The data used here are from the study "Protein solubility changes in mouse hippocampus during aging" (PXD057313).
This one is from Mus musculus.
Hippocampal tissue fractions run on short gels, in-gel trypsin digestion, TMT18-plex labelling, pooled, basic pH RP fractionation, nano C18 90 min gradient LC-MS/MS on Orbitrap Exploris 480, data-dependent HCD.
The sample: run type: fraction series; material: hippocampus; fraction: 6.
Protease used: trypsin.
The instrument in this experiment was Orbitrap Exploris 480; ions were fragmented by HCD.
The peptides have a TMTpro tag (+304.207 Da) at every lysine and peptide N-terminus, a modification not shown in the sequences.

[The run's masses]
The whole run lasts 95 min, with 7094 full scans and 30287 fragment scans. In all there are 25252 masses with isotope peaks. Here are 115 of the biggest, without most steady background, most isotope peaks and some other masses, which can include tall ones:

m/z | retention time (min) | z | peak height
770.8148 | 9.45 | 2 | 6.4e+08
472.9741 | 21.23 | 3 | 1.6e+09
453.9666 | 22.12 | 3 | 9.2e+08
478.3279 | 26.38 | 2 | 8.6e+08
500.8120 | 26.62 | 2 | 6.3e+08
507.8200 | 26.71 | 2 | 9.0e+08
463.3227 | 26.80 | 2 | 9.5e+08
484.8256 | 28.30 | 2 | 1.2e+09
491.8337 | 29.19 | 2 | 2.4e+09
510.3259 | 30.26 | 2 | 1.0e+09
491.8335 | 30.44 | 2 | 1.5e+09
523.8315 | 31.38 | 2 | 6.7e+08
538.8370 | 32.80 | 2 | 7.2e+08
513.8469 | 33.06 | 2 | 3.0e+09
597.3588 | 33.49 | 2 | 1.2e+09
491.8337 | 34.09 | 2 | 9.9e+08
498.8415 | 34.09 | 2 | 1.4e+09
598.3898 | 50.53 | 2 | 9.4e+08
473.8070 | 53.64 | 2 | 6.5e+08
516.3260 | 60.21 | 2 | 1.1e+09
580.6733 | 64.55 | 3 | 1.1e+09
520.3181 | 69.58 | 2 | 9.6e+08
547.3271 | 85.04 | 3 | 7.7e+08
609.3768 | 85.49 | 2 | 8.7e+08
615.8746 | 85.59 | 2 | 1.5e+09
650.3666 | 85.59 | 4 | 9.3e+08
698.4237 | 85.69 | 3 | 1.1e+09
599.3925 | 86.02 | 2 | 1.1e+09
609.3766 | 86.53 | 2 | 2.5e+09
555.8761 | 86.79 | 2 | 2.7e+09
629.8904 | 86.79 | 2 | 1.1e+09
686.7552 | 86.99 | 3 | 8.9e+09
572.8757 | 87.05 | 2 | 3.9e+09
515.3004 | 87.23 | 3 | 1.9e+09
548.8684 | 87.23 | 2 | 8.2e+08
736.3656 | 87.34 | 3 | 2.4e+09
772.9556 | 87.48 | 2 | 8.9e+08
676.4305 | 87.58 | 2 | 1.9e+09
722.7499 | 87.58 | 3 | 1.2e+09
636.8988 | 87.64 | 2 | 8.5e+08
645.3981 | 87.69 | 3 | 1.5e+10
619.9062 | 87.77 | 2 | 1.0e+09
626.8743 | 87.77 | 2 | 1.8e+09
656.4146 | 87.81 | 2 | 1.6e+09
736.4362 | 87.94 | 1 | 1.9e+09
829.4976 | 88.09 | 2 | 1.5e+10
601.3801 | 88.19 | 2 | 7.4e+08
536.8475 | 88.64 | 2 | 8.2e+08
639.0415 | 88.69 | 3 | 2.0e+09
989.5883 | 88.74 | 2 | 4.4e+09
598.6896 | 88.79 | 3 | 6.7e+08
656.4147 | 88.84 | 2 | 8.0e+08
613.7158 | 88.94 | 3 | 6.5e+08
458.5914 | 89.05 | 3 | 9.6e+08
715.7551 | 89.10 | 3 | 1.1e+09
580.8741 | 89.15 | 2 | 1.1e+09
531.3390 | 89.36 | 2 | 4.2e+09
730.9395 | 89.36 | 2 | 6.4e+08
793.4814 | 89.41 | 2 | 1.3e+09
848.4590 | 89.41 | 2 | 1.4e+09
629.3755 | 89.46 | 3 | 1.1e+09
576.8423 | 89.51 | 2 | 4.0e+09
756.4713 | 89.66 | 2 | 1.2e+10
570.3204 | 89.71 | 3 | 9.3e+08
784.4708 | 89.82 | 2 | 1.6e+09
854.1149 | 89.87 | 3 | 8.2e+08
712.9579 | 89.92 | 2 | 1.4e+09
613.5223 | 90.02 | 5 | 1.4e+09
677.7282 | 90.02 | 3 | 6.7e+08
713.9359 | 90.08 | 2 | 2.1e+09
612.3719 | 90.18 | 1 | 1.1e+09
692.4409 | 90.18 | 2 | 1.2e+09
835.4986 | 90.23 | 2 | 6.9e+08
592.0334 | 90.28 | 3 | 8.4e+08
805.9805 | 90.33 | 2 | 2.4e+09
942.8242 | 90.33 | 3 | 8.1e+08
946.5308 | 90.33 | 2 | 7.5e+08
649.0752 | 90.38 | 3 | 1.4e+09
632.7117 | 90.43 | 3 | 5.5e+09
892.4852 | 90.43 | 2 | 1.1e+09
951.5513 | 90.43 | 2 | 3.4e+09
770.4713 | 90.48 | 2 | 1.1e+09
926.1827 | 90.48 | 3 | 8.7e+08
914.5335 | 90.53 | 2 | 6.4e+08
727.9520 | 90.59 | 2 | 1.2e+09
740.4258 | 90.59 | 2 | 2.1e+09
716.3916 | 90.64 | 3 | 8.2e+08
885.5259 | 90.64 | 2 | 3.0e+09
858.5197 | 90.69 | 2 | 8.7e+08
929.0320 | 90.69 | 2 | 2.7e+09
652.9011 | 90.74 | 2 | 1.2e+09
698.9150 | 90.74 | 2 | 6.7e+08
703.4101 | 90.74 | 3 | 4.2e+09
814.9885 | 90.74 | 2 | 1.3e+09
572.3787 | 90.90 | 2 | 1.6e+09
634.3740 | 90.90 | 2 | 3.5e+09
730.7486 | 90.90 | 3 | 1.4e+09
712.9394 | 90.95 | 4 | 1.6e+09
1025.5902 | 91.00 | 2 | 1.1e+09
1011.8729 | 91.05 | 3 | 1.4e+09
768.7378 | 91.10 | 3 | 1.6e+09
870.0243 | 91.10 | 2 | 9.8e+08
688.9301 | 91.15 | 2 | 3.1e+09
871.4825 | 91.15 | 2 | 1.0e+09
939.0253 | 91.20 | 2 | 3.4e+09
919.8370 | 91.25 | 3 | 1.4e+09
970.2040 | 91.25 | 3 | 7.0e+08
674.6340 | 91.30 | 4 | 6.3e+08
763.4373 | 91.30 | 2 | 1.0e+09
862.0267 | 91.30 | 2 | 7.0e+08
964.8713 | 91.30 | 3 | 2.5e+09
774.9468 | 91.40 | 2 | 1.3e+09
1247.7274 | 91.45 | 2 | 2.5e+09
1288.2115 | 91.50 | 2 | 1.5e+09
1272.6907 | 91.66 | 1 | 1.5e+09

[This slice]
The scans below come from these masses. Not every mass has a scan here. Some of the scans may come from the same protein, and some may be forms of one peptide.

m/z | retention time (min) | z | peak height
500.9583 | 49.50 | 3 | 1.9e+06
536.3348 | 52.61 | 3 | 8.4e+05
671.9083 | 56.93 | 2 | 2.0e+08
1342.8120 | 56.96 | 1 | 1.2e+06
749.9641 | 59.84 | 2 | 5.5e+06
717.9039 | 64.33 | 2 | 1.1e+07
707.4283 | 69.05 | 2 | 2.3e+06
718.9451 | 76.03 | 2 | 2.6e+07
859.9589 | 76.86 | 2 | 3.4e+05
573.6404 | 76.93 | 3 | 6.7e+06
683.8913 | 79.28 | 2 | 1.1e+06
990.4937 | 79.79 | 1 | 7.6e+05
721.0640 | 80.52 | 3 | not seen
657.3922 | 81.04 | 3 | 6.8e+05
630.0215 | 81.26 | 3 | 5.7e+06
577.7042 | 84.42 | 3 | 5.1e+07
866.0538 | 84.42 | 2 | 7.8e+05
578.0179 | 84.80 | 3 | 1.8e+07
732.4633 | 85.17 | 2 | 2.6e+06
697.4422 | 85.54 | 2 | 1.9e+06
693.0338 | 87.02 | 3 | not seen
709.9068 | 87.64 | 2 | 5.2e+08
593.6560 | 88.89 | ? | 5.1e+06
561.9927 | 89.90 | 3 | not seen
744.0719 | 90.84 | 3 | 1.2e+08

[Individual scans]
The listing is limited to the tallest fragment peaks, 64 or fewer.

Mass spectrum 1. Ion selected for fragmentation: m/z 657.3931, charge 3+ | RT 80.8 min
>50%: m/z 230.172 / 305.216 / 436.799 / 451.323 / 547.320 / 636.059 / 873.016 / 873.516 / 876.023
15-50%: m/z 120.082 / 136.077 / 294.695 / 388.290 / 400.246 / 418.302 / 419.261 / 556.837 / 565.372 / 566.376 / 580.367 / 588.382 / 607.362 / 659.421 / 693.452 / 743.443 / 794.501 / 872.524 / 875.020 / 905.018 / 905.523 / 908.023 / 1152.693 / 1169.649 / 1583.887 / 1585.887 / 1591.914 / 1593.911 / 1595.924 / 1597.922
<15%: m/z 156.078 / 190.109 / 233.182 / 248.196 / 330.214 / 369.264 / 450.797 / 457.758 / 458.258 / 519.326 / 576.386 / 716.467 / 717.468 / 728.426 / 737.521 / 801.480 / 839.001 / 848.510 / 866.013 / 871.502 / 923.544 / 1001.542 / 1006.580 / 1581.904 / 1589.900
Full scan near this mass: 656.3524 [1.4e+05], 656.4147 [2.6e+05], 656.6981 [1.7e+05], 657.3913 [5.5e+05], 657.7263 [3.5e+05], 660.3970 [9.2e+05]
Best match: KYM[Oxidation]ETIEK 0.99
From: Protein phosphatase 1 regulatory subunit 21 (Ppp1r21, Q3TDD9)
Assigned peaks: 451.323 = y1, 580.367 = y2, 693.452 = y3, 794.501 = y4, 923.544 = y5, 737.521 = b1, 369.264 = b1(2+), 450.797 = b2(2+), 1006.580 = y6-CH4SO, 1169.649 = y7-CH4SO, 636.059 = p-CH4SO(3+), 136.077 = imm Y, 305.216 = whole tag

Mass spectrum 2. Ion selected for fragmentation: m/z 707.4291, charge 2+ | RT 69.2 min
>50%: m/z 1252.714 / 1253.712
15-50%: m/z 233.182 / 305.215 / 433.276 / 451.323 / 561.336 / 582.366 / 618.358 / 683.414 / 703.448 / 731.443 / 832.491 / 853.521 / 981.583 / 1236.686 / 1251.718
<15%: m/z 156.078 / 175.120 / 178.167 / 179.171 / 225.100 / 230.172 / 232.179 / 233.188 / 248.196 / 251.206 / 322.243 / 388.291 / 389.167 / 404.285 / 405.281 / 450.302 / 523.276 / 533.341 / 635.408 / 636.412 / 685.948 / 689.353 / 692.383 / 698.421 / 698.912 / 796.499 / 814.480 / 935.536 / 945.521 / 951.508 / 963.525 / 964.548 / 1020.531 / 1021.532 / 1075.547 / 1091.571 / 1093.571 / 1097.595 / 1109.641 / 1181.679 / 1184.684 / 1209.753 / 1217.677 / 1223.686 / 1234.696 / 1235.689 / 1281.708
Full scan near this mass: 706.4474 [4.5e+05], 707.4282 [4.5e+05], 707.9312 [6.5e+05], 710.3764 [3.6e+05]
Best match: QQGITMK 0.99
From: Laminin subunit alpha-1 (Lama1, P19137)
Assigned peaks: 451.323 = y1, 582.366 = y2, 683.414 = y3, 796.499 = y4, 853.521 = y5, 981.583 = y6, 433.276 = b1, 561.336 = b2, 618.358 = b3, 731.443 = b4, 832.491 = b5, 963.525 = b6, 964.548 = y6-NH3, 814.480 = b5-H2O, 945.521 = b6-H2O, 405.281 = a1, 533.341 = a2, 703.448 = a4, 935.536 = a6, 698.421 = p-H2O(2+), 698.912 = p-NH3(2+), 305.215 = whole tag

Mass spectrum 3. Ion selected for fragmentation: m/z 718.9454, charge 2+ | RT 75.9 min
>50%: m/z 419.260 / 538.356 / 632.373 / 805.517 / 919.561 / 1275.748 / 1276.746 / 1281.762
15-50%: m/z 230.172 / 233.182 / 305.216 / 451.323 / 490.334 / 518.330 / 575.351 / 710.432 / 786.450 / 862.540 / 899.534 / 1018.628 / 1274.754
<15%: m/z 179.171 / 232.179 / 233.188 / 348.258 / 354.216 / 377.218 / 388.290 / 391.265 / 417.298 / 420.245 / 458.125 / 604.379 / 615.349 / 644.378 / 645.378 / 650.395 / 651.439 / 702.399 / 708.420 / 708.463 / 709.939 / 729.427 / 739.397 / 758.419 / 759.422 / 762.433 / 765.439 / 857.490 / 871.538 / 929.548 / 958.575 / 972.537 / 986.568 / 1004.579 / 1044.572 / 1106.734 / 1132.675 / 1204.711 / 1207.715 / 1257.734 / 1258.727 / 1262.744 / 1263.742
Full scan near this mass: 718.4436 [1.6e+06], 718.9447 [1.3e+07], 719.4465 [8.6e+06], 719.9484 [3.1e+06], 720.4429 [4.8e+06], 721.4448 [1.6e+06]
Best match: NVGGPGLSK 0.99
From: Purine-rich element-binding protein gamma (Purg, Q8R4E6)
Assigned peaks: 451.323 = y1, 538.356 = y2, 651.439 = y3, 708.463 = y4, 805.517 = y5, 862.540 = y6, 919.561 = y7, 1018.628 = y8, 419.260 = b1, 518.330 = b2, 575.351 = b3, 632.373 = b4, 729.427 = b5, 786.450 = b6, 899.534 = b7, 986.568 = b8, 615.349 = b4-NH3, 391.265 = a1, 490.334 = a2, 604.379 = a4, 871.538 = a7, 958.575 = a8, 709.939 = p-H2O(2+), 710.432 = p-NH3(2+), 305.216 = whole tag

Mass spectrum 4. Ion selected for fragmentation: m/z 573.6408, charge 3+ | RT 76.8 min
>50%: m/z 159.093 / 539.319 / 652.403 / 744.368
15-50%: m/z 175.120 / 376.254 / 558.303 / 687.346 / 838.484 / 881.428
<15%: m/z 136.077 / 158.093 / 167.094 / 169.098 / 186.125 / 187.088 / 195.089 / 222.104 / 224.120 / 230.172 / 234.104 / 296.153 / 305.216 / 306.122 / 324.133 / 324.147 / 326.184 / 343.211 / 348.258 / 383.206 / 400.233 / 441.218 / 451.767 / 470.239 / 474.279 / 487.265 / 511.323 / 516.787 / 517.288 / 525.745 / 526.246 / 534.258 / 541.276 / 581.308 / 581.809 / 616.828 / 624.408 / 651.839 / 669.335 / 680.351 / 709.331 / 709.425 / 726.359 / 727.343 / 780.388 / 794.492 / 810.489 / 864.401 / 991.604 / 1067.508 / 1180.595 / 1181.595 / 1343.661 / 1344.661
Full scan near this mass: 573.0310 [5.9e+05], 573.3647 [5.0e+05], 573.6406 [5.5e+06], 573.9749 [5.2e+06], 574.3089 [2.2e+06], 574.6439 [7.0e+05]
Best match: AYLWHGEASGPAR 0.99
From: Receptor-type tyrosine-protein phosphatase N2 (Ptprn2, P80560)
Assigned peaks: 175.120 = y1, 343.211 = y3, 400.233 = y4, 487.265 = y5, 558.303 = y6, 687.346 = y7, 744.368 = y8, 881.428 = y9, 441.218 = y9(2+), 1067.508 = y10, 534.258 = y10(2+), 1180.595 = y11, 1343.661 = y12, 376.254 = b1, 539.319 = b2, 652.403 = b3, 838.484 = b4, 516.787 = b6(2+), 581.308 = b7(2+), 616.828 = b8(2+), 158.093 = y1-NH3, 326.184 = y3-NH3, 383.206 = y4-NH3, 470.239 = y5-NH3, 541.276 = y6-NH3, 669.335 = y7-H2O, 726.359 = y8-H2O, 727.343 = y8-NH3, 864.401 = y9-NH3, 525.745 = y10-NH3(2+), 348.258 = a1, 511.323 = a2, 624.408 = a3, 810.489 = a4, 167.094 = int HG-CO, 169.098 = int PA, 195.089 = int HG, 296.153 = int WH-CO, 306.122 = int HGE-H2O, 324.133 = int HGE, 324.147 = int WH, 136.077 = imm Y, 159.093 = imm W, 305.216 = whole tag, 517.288 = b6(2+)+i, 526.246 = y10-NH3(2+)+i, 581.809 = b7(2+)+i, 1181.595 = y11+i, 1344.661 = y12+i

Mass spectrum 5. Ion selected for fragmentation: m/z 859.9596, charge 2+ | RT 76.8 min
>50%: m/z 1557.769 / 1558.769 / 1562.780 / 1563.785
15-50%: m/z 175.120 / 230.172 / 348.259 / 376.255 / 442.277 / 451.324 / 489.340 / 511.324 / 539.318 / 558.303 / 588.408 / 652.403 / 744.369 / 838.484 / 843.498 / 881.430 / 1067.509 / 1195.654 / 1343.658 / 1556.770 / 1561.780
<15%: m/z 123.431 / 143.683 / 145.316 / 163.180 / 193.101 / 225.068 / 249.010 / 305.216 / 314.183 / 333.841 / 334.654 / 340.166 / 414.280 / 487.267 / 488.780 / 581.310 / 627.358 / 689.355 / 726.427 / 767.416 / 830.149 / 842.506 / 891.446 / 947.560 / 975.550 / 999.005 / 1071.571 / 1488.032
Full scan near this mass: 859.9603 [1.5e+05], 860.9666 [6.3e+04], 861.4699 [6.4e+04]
Same neutral mass as scan 4, at another charge and at about the same time. Recurring here: that scan's b7(2+), y1, y5, y6, y8, y9, y10 and y12.
Best match: AYLWHGEASGPAR 0.99
From: Receptor-type tyrosine-protein phosphatase N2 (Ptprn2, P80560)
Assigned peaks: 175.120 = y1, 487.267 = y5, 558.303 = y6, 744.369 = y8, 881.430 = y9, 1067.509 = y10, 1343.658 = y12, 376.255 = b1, 539.318 = b2, 652.403 = b3, 838.484 = b4, 975.550 = b5, 581.310 = b7(2+), 348.259 = a1, 511.324 = a2, 305.216 = whole tag

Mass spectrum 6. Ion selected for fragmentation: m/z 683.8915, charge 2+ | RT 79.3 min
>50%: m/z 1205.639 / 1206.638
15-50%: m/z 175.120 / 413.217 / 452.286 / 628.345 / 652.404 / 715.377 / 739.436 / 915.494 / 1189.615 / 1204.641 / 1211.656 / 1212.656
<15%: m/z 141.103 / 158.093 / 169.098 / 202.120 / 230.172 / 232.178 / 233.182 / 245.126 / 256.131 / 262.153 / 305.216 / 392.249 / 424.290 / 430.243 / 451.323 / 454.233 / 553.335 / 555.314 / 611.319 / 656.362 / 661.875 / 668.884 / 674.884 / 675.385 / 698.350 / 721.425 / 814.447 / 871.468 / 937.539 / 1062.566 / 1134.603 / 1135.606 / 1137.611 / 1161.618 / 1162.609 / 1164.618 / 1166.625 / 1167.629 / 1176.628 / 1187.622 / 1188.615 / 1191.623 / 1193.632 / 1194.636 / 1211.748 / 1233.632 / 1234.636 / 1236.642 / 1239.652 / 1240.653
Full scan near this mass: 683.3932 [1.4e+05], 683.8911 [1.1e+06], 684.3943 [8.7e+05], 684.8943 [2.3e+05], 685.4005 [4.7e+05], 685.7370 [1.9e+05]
Best match: FTVSPTPASR 0.99
From: Serine/threonine-protein kinase LMTK1 (Aatk, Q80YE4)
Assigned peaks: 175.120 = y1, 262.153 = y2, 430.243 = y4, 628.345 = y6, 715.377 = y7, 814.447 = y8, 915.494 = y9, 452.286 = b1, 553.335 = b2, 652.404 = b3, 739.436 = b4, 937.539 = b6, 158.093 = y1-NH3, 245.126 = y2-NH3, 413.217 = y4-NH3, 611.319 = y6-NH3, 698.350 = y7-NH3, 721.425 = b4-H2O, 424.290 = a1, 674.884 = p-H2O(2+), 256.131 = int PAS, 454.233 = int PTPAS, 305.216 = whole tag, 675.385 = p-H2O(2+)+i

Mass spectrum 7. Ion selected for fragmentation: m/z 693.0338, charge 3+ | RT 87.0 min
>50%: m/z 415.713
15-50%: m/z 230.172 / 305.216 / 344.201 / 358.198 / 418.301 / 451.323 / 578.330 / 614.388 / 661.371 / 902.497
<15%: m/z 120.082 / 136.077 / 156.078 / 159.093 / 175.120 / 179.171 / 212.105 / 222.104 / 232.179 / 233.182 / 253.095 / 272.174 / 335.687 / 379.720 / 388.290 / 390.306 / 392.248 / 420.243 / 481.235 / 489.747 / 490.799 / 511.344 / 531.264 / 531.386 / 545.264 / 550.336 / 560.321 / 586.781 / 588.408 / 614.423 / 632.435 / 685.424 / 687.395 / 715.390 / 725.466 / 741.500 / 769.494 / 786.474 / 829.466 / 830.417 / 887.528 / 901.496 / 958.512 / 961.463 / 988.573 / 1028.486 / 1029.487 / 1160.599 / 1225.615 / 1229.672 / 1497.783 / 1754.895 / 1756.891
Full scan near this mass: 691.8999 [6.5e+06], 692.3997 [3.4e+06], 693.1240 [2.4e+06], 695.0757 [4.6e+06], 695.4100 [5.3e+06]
Best match: SWHDMQTTTAYK 0.99
From: Tumor protein D53 (Tpd52l1, O54818)
Assigned peaks: 451.323 = y1, 614.388 = y2, 685.424 = y3, 786.474 = y4, 887.528 = y5, 988.573 = y6, 392.248 = b1, 578.330 = b2, 715.390 = b3, 358.198 = b3(2+), 830.417 = b4, 415.713 = b4(2+), 961.463 = b5, 481.235 = b5(2+), 545.264 = b6(2+), 1229.672 = y8-H2O, 560.321 = b2-H2O, 586.781 = b7-H2O(2+), 550.336 = a2, 687.395 = a3, 253.095 = int HD, 136.077 = imm Y, 159.093 = imm W, 305.216 = whole tag

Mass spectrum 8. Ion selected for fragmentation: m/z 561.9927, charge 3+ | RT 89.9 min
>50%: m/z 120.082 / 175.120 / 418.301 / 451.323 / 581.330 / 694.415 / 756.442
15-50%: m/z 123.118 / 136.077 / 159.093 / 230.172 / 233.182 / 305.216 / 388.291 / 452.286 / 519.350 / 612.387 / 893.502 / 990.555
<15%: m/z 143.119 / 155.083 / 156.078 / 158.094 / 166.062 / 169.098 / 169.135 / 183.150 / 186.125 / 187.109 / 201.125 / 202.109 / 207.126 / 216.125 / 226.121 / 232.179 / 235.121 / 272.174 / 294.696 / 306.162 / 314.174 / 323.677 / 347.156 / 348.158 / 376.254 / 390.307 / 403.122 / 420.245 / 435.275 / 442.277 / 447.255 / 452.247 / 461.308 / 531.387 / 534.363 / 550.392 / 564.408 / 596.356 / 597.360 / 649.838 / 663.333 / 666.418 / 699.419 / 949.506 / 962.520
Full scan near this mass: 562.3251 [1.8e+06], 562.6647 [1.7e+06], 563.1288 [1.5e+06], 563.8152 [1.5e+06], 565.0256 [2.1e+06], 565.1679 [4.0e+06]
Best match: FELPHGSPQLVR 0.99
From: Kinase suppressor of Ras 1 (Ksr1, Q61097)
Assigned peaks: 175.120 = y1, 612.387 = y5, 699.419 = y6, 756.442 = y7, 893.502 = y8, 447.255 = y8(2+), 990.555 = y9, 452.286 = b1, 581.330 = b2, 694.415 = b3, 158.094 = y1-NH3, 666.418 = a3, 120.082 = imm F, 305.216 = whole tag

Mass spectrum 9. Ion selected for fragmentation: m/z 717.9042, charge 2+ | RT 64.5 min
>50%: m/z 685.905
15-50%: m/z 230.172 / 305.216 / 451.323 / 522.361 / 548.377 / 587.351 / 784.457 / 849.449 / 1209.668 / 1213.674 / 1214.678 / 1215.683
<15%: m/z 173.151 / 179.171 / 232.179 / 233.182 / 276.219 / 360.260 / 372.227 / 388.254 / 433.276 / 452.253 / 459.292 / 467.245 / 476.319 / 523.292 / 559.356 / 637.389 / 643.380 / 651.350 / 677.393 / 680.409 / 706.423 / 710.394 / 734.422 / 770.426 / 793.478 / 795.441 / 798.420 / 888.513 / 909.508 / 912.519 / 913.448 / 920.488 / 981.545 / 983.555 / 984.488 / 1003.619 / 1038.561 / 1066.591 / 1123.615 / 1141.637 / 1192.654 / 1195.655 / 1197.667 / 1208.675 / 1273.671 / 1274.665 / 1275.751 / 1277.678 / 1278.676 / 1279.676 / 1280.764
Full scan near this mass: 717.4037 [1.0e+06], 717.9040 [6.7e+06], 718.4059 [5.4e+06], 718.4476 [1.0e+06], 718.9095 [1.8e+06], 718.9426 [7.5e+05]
Best match: M[Oxidation]AQFDAK 0.99
From: Elongation factor 1-gamma (Eef1g, Q9D8N0)
Assigned peaks: 451.323 = y1, 522.361 = y2, 637.389 = y3, 784.457 = y4, 912.519 = y5, 983.555 = y6, 452.253 = b1, 523.292 = b2, 651.350 = b3, 798.420 = b4, 913.448 = b5, 984.488 = b6, 459.292 = b2-CH4SO, 587.351 = b3-CH4SO, 734.422 = b4-CH4SO, 849.449 = b5-CH4SO, 920.488 = b6-CH4SO, 770.426 = a4, 685.905 = p-CH4SO(2+), 305.216 = whole tag

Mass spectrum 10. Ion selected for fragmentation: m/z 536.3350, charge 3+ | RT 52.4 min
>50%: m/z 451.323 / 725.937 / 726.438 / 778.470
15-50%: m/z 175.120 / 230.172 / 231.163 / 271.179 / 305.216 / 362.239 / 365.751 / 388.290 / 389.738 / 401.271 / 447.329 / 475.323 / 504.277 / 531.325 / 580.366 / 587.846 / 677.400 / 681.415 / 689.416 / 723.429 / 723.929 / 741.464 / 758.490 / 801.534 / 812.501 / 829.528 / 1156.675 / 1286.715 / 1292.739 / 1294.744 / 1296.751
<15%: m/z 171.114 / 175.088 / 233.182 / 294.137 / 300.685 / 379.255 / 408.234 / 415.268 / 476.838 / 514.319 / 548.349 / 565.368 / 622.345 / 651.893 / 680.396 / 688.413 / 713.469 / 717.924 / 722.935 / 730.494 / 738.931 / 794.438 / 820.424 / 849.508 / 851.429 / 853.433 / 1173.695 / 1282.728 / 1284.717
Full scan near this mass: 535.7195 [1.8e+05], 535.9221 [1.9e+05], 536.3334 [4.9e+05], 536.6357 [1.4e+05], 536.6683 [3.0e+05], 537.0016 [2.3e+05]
Best match: RSPLAPTEK 0.99
From: MKIAA0205 protein (Lpgat1, Q6A0A4)
Assigned peaks: 451.323 = y1, 580.366 = y2, 681.415 = y3, 778.470 = y4, 389.738 = y4(2+), 849.508 = y5, 231.163 = b1(2+), 548.349 = b2, 758.490 = b4, 829.528 = b5, 415.268 = b5(2+), 514.319 = b7(2+), 1156.675 = b8, 531.325 = b2-NH3, 741.464 = b4-NH3, 812.501 = b5-NH3, 730.494 = a4, 801.534 = a5, 305.216 = whole tag

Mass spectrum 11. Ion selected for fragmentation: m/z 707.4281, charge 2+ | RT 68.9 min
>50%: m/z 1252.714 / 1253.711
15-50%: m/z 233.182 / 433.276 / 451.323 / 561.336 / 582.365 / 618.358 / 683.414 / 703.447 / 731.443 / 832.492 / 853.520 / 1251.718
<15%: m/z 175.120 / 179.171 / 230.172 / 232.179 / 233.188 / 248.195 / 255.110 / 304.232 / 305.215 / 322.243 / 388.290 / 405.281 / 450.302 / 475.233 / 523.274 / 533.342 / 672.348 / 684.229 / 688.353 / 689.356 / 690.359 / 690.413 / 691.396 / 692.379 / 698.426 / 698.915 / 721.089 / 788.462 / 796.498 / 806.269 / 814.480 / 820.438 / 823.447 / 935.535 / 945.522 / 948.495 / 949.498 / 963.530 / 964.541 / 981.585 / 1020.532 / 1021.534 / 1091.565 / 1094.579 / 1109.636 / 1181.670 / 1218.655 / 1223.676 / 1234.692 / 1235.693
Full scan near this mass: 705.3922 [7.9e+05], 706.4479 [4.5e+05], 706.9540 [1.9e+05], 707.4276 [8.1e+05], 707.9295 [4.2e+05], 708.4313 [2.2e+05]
Same precursor as scan 2 and at about the same time. The peaks in common include that scan's b5, b6, y1, y2, y3, y4, y5 and y6.
Best match: QQGITMK 0.99
From: Laminin subunit alpha-1 (Lama1, P19137)
Assigned peaks: 451.323 = y1, 582.365 = y2, 683.414 = y3, 796.498 = y4, 853.520 = y5, 981.585 = y6, 433.276 = b1, 561.336 = b2, 618.358 = b3, 731.443 = b4, 832.492 = b5, 963.530 = b6, 814.480 = b5-H2O, 945.522 = b6-H2O, 405.281 = a1, 533.342 = a2, 703.447 = a4, 935.535 = a6, 698.426 = p-H2O(2+), 698.915 = p-NH3(2+), 305.215 = whole tag, 964.541 = b6+i

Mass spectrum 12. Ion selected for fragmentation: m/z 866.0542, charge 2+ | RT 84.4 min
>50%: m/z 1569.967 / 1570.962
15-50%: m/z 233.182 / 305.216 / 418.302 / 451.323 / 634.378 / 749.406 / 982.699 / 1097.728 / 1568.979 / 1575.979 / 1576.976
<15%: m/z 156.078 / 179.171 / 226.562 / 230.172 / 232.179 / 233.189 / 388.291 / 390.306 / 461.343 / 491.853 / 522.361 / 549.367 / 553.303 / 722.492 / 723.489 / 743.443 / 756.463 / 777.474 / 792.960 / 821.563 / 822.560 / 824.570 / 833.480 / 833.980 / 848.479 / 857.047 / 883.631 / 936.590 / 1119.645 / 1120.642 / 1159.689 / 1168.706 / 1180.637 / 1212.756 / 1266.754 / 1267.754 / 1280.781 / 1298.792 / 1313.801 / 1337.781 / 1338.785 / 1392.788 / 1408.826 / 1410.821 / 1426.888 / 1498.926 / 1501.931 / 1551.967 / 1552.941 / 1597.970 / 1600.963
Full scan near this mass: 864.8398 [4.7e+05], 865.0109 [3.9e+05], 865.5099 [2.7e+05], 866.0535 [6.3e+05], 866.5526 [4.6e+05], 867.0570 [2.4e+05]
Best match: LTDDVKK 0.99
From: Splicing factor 3B subunit 2 (Sf3b2, Q3UJB0)
Assigned peaks: 451.323 = y1, 883.631 = y2, 982.699 = y3, 1097.728 = y4, 549.367 = y4(2+), 1212.756 = y5, 1313.801 = y6, 418.302 = b1, 634.378 = b3, 749.406 = b4, 848.479 = b5, 1280.781 = b6, 390.306 = a1, 857.047 = p-H2O(2+), 305.216 = whole tag

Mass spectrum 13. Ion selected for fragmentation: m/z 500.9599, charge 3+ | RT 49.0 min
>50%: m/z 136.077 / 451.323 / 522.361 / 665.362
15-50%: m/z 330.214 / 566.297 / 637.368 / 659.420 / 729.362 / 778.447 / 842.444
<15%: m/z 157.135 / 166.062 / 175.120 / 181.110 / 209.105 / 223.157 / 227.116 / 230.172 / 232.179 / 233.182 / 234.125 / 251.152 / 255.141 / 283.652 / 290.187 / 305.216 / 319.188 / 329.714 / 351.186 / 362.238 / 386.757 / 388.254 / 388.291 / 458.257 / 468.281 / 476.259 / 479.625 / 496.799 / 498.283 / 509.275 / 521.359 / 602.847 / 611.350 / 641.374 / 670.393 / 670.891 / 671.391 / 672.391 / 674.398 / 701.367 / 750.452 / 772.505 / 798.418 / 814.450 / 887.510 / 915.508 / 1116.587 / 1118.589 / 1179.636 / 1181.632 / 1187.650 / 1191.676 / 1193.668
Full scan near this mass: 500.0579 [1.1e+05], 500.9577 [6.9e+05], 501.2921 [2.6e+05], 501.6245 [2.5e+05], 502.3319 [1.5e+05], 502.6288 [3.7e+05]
Best match: GM[Oxidation]GYLHAK 0.99
From: Kinase suppressor of Ras 1 (Ksr1, Q61097) (or a close relative)
Assigned peaks: 451.323 = y1, 522.361 = y2, 659.420 = y3, 330.214 = y3(2+), 772.505 = y4, 386.757 = y4(2+), 496.799 = y6(2+), 362.238 = b1, 509.275 = b2, 566.297 = b3, 729.362 = b4, 842.444 = b5, 665.362 = b4-CH4SO, 778.447 = b5-CH4SO, 915.508 = b6-CH4SO, 701.367 = a4, 814.450 = a5, 479.625 = p-CH4SO(3+), 181.110 = int HA-CO, 209.105 = int HA, 223.157 = int LH-CO, 251.152 = int LH, 136.077 = imm Y, 305.216 = whole tag

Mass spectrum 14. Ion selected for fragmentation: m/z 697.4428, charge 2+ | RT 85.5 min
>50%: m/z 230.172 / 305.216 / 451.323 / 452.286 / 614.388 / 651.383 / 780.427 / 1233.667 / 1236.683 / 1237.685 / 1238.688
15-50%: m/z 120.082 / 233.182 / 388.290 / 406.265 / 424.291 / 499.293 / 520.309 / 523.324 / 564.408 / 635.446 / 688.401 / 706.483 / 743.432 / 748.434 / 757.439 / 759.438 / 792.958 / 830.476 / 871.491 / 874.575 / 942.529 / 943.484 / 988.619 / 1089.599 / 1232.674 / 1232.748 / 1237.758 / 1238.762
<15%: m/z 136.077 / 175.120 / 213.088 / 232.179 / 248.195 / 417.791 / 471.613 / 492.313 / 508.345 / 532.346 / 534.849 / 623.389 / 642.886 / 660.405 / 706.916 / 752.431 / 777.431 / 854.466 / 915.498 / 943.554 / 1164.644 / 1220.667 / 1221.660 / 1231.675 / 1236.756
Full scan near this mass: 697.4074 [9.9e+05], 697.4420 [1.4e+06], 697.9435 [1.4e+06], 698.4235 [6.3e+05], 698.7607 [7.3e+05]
Best match: TNPAAALK 0.99
From: Protein phosphatase 1F (Ppm1f, Q8CGA0)
Assigned peaks: 451.323 = y1, 564.408 = y2, 635.446 = y3, 706.483 = y4, 874.575 = y6, 988.619 = y7, 406.265 = b1, 520.309 = b2, 688.401 = b4, 759.438 = b5, 830.476 = b6, 943.554 = b7, 492.313 = a2, 660.405 = a4, 305.216 = whole tag

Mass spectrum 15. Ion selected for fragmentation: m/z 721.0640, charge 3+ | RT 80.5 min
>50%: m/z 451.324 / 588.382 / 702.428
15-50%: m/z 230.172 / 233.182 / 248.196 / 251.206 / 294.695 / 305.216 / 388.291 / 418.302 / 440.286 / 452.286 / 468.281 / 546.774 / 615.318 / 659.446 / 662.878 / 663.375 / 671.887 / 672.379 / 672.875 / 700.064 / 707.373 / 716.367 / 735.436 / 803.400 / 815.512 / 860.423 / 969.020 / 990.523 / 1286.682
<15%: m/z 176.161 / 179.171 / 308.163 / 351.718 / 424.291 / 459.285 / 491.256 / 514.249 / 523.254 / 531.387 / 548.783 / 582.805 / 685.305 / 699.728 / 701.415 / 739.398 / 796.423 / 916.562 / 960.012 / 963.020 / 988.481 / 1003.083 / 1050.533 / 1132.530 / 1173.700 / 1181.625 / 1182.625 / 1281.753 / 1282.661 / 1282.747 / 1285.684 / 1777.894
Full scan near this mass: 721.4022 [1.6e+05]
Best match: YM[Oxidation]TSGQGSLTLNHK 0.99
From: Rho GTPase-activating protein 32 (Arhgap32, Q811P8)
Assigned peaks: 451.324 = y1, 588.382 = y2, 294.695 = y2(2+), 702.428 = y3, 351.718 = y3(2+), 815.512 = y4, 916.562 = y5, 1173.700 = y8, 468.281 = b1, 615.318 = b2, 716.367 = b3, 803.400 = b4, 860.423 = b5, 988.481 = b6, 1132.530 = b8, 739.398 = b4-CH4SO, 796.423 = b5-CH4SO, 1181.625 = b9-CH4SO, 1282.661 = b10-CH4SO, 440.286 = a1, 699.728 = p-CH4SO(3+), 305.216 = whole tag, 700.064 = p-CH4SO(3+)+i, 1182.625 = b9-CH4SO+i

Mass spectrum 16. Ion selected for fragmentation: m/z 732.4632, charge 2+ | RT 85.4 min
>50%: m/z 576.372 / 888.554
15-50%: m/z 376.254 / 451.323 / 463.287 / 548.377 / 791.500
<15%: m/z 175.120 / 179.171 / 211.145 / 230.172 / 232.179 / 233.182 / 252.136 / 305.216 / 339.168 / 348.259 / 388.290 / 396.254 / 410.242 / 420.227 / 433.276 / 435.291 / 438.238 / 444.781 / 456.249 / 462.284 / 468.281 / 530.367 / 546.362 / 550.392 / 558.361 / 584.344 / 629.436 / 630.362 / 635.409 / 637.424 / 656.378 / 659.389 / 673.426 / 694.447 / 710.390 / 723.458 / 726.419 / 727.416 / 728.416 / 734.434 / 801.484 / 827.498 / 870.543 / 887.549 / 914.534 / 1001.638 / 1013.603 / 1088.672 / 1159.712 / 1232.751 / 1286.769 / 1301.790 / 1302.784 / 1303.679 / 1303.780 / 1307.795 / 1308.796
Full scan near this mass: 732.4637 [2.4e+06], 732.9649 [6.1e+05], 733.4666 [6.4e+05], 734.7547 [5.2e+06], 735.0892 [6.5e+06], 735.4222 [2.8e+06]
Best match: ASLPPGSVK 0.99
From: Dedicator of cytokinesis protein 3 (Dock3, Q8CIQ7)
Assigned peaks: 451.323 = y1, 550.392 = y2, 637.424 = y3, 694.447 = y4, 791.500 = y5, 396.254 = y5(2+), 888.554 = y6, 444.781 = y6(2+), 1001.638 = y7, 1088.672 = y8, 376.254 = b1, 463.287 = b2, 576.372 = b3, 673.426 = b4, 827.498 = b6, 914.534 = b7, 1013.603 = b8, 870.543 = y6-H2O, 558.361 = b3-H2O, 348.259 = a1, 435.291 = a2, 548.377 = a3, 723.458 = p-H2O(2+), 211.145 = int LP, 252.136 = int PPG, 339.168 = int PPGS, 438.238 = int PPGSV, 305.216 = whole tag

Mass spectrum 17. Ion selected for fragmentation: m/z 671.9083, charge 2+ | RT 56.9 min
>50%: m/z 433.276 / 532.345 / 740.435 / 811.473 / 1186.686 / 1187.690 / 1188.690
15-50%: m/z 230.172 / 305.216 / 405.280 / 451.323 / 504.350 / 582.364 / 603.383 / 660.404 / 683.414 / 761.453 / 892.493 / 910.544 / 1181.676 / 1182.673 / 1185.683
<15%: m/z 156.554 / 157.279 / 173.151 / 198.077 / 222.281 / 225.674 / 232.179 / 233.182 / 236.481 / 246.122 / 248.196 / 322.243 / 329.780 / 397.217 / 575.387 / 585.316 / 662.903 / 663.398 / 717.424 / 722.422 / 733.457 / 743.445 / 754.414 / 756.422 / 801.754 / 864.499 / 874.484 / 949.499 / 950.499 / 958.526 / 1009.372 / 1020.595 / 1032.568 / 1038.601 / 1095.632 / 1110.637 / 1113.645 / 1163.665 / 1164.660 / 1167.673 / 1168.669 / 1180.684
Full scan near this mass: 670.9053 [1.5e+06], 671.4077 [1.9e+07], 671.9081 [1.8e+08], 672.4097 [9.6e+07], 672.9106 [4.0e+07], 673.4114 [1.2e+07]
Best match: QVAGTMK 0.99
From: ATP synthase F(1) complex subunit alpha, mitochondrial (Atp5f1a, Q03265)
Assigned peaks: 451.323 = y1, 582.364 = y2, 683.414 = y3, 740.435 = y4, 811.473 = y5, 910.544 = y6, 433.276 = b1, 532.345 = b2, 603.383 = b3, 660.404 = b4, 761.453 = b5, 892.493 = b6, 722.422 = y4-H2O, 743.445 = b5-H2O, 874.484 = b6-H2O, 405.280 = a1, 504.350 = a2, 575.387 = a3, 733.457 = a5, 864.499 = a6, 662.903 = p-H2O(2+), 663.398 = p-NH3(2+), 305.216 = whole tag

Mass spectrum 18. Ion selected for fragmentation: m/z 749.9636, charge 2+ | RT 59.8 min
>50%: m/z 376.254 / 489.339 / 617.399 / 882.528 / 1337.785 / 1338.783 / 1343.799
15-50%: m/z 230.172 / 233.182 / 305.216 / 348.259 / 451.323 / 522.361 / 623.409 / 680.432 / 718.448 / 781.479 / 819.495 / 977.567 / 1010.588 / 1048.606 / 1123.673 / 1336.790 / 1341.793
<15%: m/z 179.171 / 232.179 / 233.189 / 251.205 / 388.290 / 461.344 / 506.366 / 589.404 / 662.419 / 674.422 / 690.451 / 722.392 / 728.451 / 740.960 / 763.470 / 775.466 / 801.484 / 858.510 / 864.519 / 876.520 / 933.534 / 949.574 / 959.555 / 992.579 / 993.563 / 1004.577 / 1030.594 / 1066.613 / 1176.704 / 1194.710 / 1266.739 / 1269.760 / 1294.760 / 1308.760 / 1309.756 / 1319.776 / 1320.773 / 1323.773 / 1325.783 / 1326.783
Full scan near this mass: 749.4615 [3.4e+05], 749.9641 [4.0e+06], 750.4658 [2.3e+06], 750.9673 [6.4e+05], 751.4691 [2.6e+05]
Best match: ALQTTGTAK 0.99
From: Nuclear pore complex protein Nup98-Nup96 (Nup98, Q6PFD9)
Assigned peaks: 451.323 = y1, 522.361 = y2, 623.409 = y3, 680.432 = y4, 781.479 = y5, 882.528 = y6, 1010.588 = y7, 1123.673 = y8, 376.254 = b1, 489.339 = b2, 617.399 = b3, 718.448 = b4, 819.495 = b5, 876.520 = b6, 977.567 = b7, 1048.606 = b8, 662.419 = y4-H2O, 763.470 = y5-H2O, 864.519 = y6-H2O, 992.579 = y7-H2O, 993.563 = y7-NH3, 801.484 = b5-H2O, 858.510 = b6-H2O, 959.555 = b7-H2O, 1030.594 = b8-H2O, 348.259 = a1, 461.344 = a2, 589.404 = a3, 690.451 = a4, 949.574 = a7, 740.960 = p-H2O(2+), 305.216 = whole tag

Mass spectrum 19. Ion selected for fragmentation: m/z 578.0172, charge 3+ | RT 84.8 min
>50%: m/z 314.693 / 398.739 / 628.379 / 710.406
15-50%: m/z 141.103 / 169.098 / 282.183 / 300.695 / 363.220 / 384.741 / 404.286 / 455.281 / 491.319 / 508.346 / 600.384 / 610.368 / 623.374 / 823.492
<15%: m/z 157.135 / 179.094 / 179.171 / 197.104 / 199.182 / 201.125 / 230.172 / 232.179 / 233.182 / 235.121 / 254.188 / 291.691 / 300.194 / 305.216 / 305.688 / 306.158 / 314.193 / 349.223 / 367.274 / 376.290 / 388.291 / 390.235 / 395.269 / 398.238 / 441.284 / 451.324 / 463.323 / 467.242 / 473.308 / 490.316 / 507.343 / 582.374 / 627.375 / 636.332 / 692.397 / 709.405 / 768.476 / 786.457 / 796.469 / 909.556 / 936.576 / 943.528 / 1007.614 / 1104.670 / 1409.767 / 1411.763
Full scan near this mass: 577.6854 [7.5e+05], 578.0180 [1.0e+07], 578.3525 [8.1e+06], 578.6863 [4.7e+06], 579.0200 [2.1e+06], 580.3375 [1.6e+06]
Best match: VSHPALLSDGK 0.99
From: Laminin subunit alpha-1 (Lama1, P19137)
Assigned peaks: 451.324 = y1, 508.346 = y2, 623.374 = y3, 710.406 = y4, 823.492 = y5, 936.576 = y6, 1007.614 = y7, 1104.670 = y8, 404.286 = b1, 491.319 = b2, 628.379 = b3, 314.693 = b3(2+), 363.220 = b4(2+), 796.469 = b5, 398.739 = b5(2+), 909.556 = b6, 455.281 = b6(2+), 692.397 = y4-H2O, 473.308 = b2-H2O, 610.368 = b3-H2O, 305.688 = b3-H2O(2+), 376.290 = a1, 463.323 = a2, 600.384 = a3, 768.476 = a5, 141.103 = int PA-CO, 169.098 = int PA, 201.125 = int LS, 235.121 = int HP, 282.183 = int PAL, 306.158 = int HPA, 395.269 = int PALL, 305.216 = whole tag

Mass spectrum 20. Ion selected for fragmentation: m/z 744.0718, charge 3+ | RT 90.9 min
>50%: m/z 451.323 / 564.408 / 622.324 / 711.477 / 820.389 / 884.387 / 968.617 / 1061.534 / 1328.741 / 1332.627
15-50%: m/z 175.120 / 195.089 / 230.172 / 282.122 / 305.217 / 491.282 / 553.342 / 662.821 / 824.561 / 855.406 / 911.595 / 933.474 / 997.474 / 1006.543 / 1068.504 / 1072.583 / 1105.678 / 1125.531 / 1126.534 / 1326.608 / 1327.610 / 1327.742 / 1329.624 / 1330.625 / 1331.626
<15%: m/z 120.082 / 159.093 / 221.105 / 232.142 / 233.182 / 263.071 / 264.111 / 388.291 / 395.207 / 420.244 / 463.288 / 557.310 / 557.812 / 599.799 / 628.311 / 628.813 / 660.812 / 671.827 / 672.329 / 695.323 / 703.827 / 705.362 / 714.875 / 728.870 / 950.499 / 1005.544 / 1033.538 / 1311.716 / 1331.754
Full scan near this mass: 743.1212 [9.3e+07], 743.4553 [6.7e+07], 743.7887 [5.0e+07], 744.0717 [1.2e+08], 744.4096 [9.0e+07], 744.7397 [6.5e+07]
Best match: GEMM[Oxidation]DLQHGSLFLK 0.98
From: L-lactate dehydrogenase A chain (Ldha, P06151)
Assigned peaks: 451.323 = y1, 564.408 = y2, 711.477 = y3, 824.561 = y4, 911.595 = y5, 968.617 = y6, 1105.678 = y7, 553.342 = y7(2+), 491.282 = b2, 622.324 = b3, 884.387 = b5, 997.474 = b6, 1125.531 = b7, 703.827 = b10(2+), 705.362 = b4-CH4SO, 820.389 = b5-CH4SO, 933.474 = b6-CH4SO, 1061.534 = b7-CH4SO, 463.288 = a2, 264.111 = int HGS-H2O, 282.122 = int HGS, 395.207 = int HGSL, 120.082 = imm F, 305.217 = whole tag, 1126.534 = b7+i

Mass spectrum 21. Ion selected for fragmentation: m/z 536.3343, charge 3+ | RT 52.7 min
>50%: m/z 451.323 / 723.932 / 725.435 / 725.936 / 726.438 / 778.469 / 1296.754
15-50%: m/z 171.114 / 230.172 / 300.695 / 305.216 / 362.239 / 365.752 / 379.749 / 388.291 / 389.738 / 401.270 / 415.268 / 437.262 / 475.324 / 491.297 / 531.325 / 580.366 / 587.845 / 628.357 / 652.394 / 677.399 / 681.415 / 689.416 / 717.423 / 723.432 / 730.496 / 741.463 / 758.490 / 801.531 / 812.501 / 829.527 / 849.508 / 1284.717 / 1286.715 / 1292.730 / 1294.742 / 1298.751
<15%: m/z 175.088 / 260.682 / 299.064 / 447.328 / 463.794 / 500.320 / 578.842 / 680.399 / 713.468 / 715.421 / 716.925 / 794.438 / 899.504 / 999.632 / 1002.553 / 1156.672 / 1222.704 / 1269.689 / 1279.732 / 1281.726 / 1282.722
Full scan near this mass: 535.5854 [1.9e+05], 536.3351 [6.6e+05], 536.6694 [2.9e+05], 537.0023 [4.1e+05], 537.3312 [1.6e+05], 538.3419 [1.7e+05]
Same precursor as scan 10 and at about the same time. The peaks in common include that scan's b5(2+), b8, y1, y2, y3, y4, y4(2+) and y5.
Best match: RSPLAPTEK 0.99
From: MKIAA0205 protein (Lpgat1, Q6A0A4)
Assigned peaks: 451.323 = y1, 580.366 = y2, 681.415 = y3, 778.469 = y4, 389.738 = y4(2+), 849.508 = y5, 758.490 = b4, 379.749 = b4(2+), 829.527 = b5, 415.268 = b5(2+), 463.794 = b6(2+), 1156.672 = b8, 578.842 = b8(2+), 531.325 = b2-NH3, 741.463 = b4-NH3, 812.501 = b5-NH3, 730.496 = a4, 801.531 = a5, 305.216 = whole tag

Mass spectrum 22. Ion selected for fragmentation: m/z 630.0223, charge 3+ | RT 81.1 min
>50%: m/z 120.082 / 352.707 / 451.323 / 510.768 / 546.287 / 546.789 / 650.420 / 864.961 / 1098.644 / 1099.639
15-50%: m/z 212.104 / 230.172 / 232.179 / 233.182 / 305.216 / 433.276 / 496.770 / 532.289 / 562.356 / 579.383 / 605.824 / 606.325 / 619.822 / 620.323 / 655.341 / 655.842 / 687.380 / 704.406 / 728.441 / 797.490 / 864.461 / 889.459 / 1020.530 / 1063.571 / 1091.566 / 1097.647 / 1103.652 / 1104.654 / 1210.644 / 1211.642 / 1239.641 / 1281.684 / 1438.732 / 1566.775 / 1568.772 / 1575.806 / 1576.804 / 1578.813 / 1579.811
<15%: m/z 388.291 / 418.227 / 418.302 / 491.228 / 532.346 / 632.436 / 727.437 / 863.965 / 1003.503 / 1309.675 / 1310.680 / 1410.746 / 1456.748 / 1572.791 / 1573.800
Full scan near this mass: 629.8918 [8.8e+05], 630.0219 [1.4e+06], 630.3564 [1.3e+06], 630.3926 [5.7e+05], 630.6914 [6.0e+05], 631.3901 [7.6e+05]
Best match: RQDMANAFAQK 0.99
From: Isoform 2 of Engulfment and cell motility protein 2 (Elmo2, Q8BHL5-2) (or a close relative)
Assigned peaks: 451.323 = y1, 579.383 = y2, 650.420 = y3, 797.490 = y4, 704.406 = b3, 352.707 = b3(2+), 418.227 = b4(2+), 1020.530 = b6, 510.768 = b6(2+), 1091.566 = b7, 546.287 = b7(2+), 619.822 = b8(2+), 1309.675 = b9, 655.341 = b9(2+), 562.356 = y2-NH3, 687.380 = b3-NH3, 889.459 = b5-NH3, 1003.503 = b6-NH3, 1063.571 = a7, 1281.684 = a9, 120.082 = imm F, 305.216 = whole tag, 546.789 = b7(2+)+i, 620.323 = b8(2+)+i, 655.842 = b9(2+)+i, 1310.680 = b9+i

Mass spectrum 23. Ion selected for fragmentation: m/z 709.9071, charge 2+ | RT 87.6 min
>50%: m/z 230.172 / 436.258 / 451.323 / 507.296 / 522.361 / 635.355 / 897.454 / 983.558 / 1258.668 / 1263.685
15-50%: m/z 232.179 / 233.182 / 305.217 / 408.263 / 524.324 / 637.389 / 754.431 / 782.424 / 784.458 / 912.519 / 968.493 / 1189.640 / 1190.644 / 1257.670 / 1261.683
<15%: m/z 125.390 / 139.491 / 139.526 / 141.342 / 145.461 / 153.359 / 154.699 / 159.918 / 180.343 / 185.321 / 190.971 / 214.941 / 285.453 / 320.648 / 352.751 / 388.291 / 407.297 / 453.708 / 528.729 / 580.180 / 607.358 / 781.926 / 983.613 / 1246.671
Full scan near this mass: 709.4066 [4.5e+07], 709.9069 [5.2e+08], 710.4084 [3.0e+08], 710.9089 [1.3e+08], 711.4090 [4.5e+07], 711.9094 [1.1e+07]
Against scan 9, the neutral mass is about 15.99 Da lighter. Shared peaks include scan 9's y1, y2, y3, y4, y5 and y6. Shifted by that mass: scan 9's b1 to 436.258, b2 to 507.296, b3 to 635.355, b4 to 782.424, b5 to 897.454.
Best match: MAQFDAK 0.99
From: Elongation factor 1-gamma (Eef1g, Q9D8N0)
Assigned peaks: 451.323 = y1, 522.361 = y2, 637.389 = y3, 784.458 = y4, 912.519 = y5, 983.558 = y6, 436.258 = b1, 507.296 = b2, 635.355 = b3, 782.424 = b4, 897.454 = b5, 968.493 = b6, 408.263 = a1, 607.358 = a3, 754.431 = a4, 305.217 = whole tag

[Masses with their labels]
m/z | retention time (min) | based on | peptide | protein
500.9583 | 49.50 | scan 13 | GM[Oxidation]GYLHAK | Ksr1 (or a close relative)
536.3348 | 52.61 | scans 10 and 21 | RSPLAPTEK | Lpgat1
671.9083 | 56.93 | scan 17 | QVAGTMK | Atp5f1a
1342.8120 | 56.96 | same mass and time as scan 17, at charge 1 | QVAGTMK | Atp5f1a
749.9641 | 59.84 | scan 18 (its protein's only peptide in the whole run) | ALQTTGTAK | Nup98 (rests on one peptide)
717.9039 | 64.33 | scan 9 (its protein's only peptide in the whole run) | M[Oxidation]AQFDAK | Eef1g (rests on one peptide)
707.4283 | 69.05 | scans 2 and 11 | QQGITMK | Lama1
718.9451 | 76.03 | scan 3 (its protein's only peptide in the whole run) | NVGGPGLSK | Purg (rests on one peptide)
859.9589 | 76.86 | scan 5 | AYLWHGEASGPAR | Ptprn2
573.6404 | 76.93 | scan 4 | AYLWHGEASGPAR | Ptprn2
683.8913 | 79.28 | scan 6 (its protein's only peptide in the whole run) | FTVSPTPASR | Aatk (rests on one peptide)
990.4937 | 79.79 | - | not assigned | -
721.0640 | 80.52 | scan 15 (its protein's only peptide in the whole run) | YM[Oxidation]TSGQGSLTLNHK | Arhgap32 (rests on one peptide)
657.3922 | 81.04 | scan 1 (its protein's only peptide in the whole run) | KYM[Oxidation]ETIEK | Ppp1r21 (rests on one peptide)
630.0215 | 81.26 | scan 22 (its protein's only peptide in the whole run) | RQDMANAFAQK | Elmo2 (or a close relative) (rests on one peptide)
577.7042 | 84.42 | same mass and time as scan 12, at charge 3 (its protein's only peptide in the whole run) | LTDDVKK | Sf3b2 (rests on one peptide)
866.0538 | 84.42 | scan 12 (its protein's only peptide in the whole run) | LTDDVKK | Sf3b2 (rests on one peptide)
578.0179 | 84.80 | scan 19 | VSHPALLSDGK | Lama1
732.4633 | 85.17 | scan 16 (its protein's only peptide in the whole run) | ASLPPGSVK | Dock3 (rests on one peptide)
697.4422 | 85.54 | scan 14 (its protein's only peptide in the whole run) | TNPAAALK | Ppm1f (rests on one peptide)
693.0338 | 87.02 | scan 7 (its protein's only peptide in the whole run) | SWHDMQTTTAYK | Tpd52l1 (rests on one peptide)
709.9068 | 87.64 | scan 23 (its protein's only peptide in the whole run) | MAQFDAK | Eef1g (rests on one peptide)
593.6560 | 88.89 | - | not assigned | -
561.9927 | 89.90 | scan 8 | FELPHGSPQLVR | Ksr1
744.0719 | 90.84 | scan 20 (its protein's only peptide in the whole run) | GEMM[Oxidation]DLQHGSLFLK | Ldha (rests on one peptide)

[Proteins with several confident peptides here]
- Scans 2, 11 and 19: 2 peptides of Laminin subunit alpha-1 (Lama1, P19137). These scans cover residues 1969-1975 and 2794-2804 of its 3083 residues.
- Scans 8 and 13: 2 peptides of Kinase suppressor of Ras 1 (Ksr1, Q61097). These scans cover residues 314-325 and 670-677 of its 873 residues. 1 of the peptides could also come from a close relative.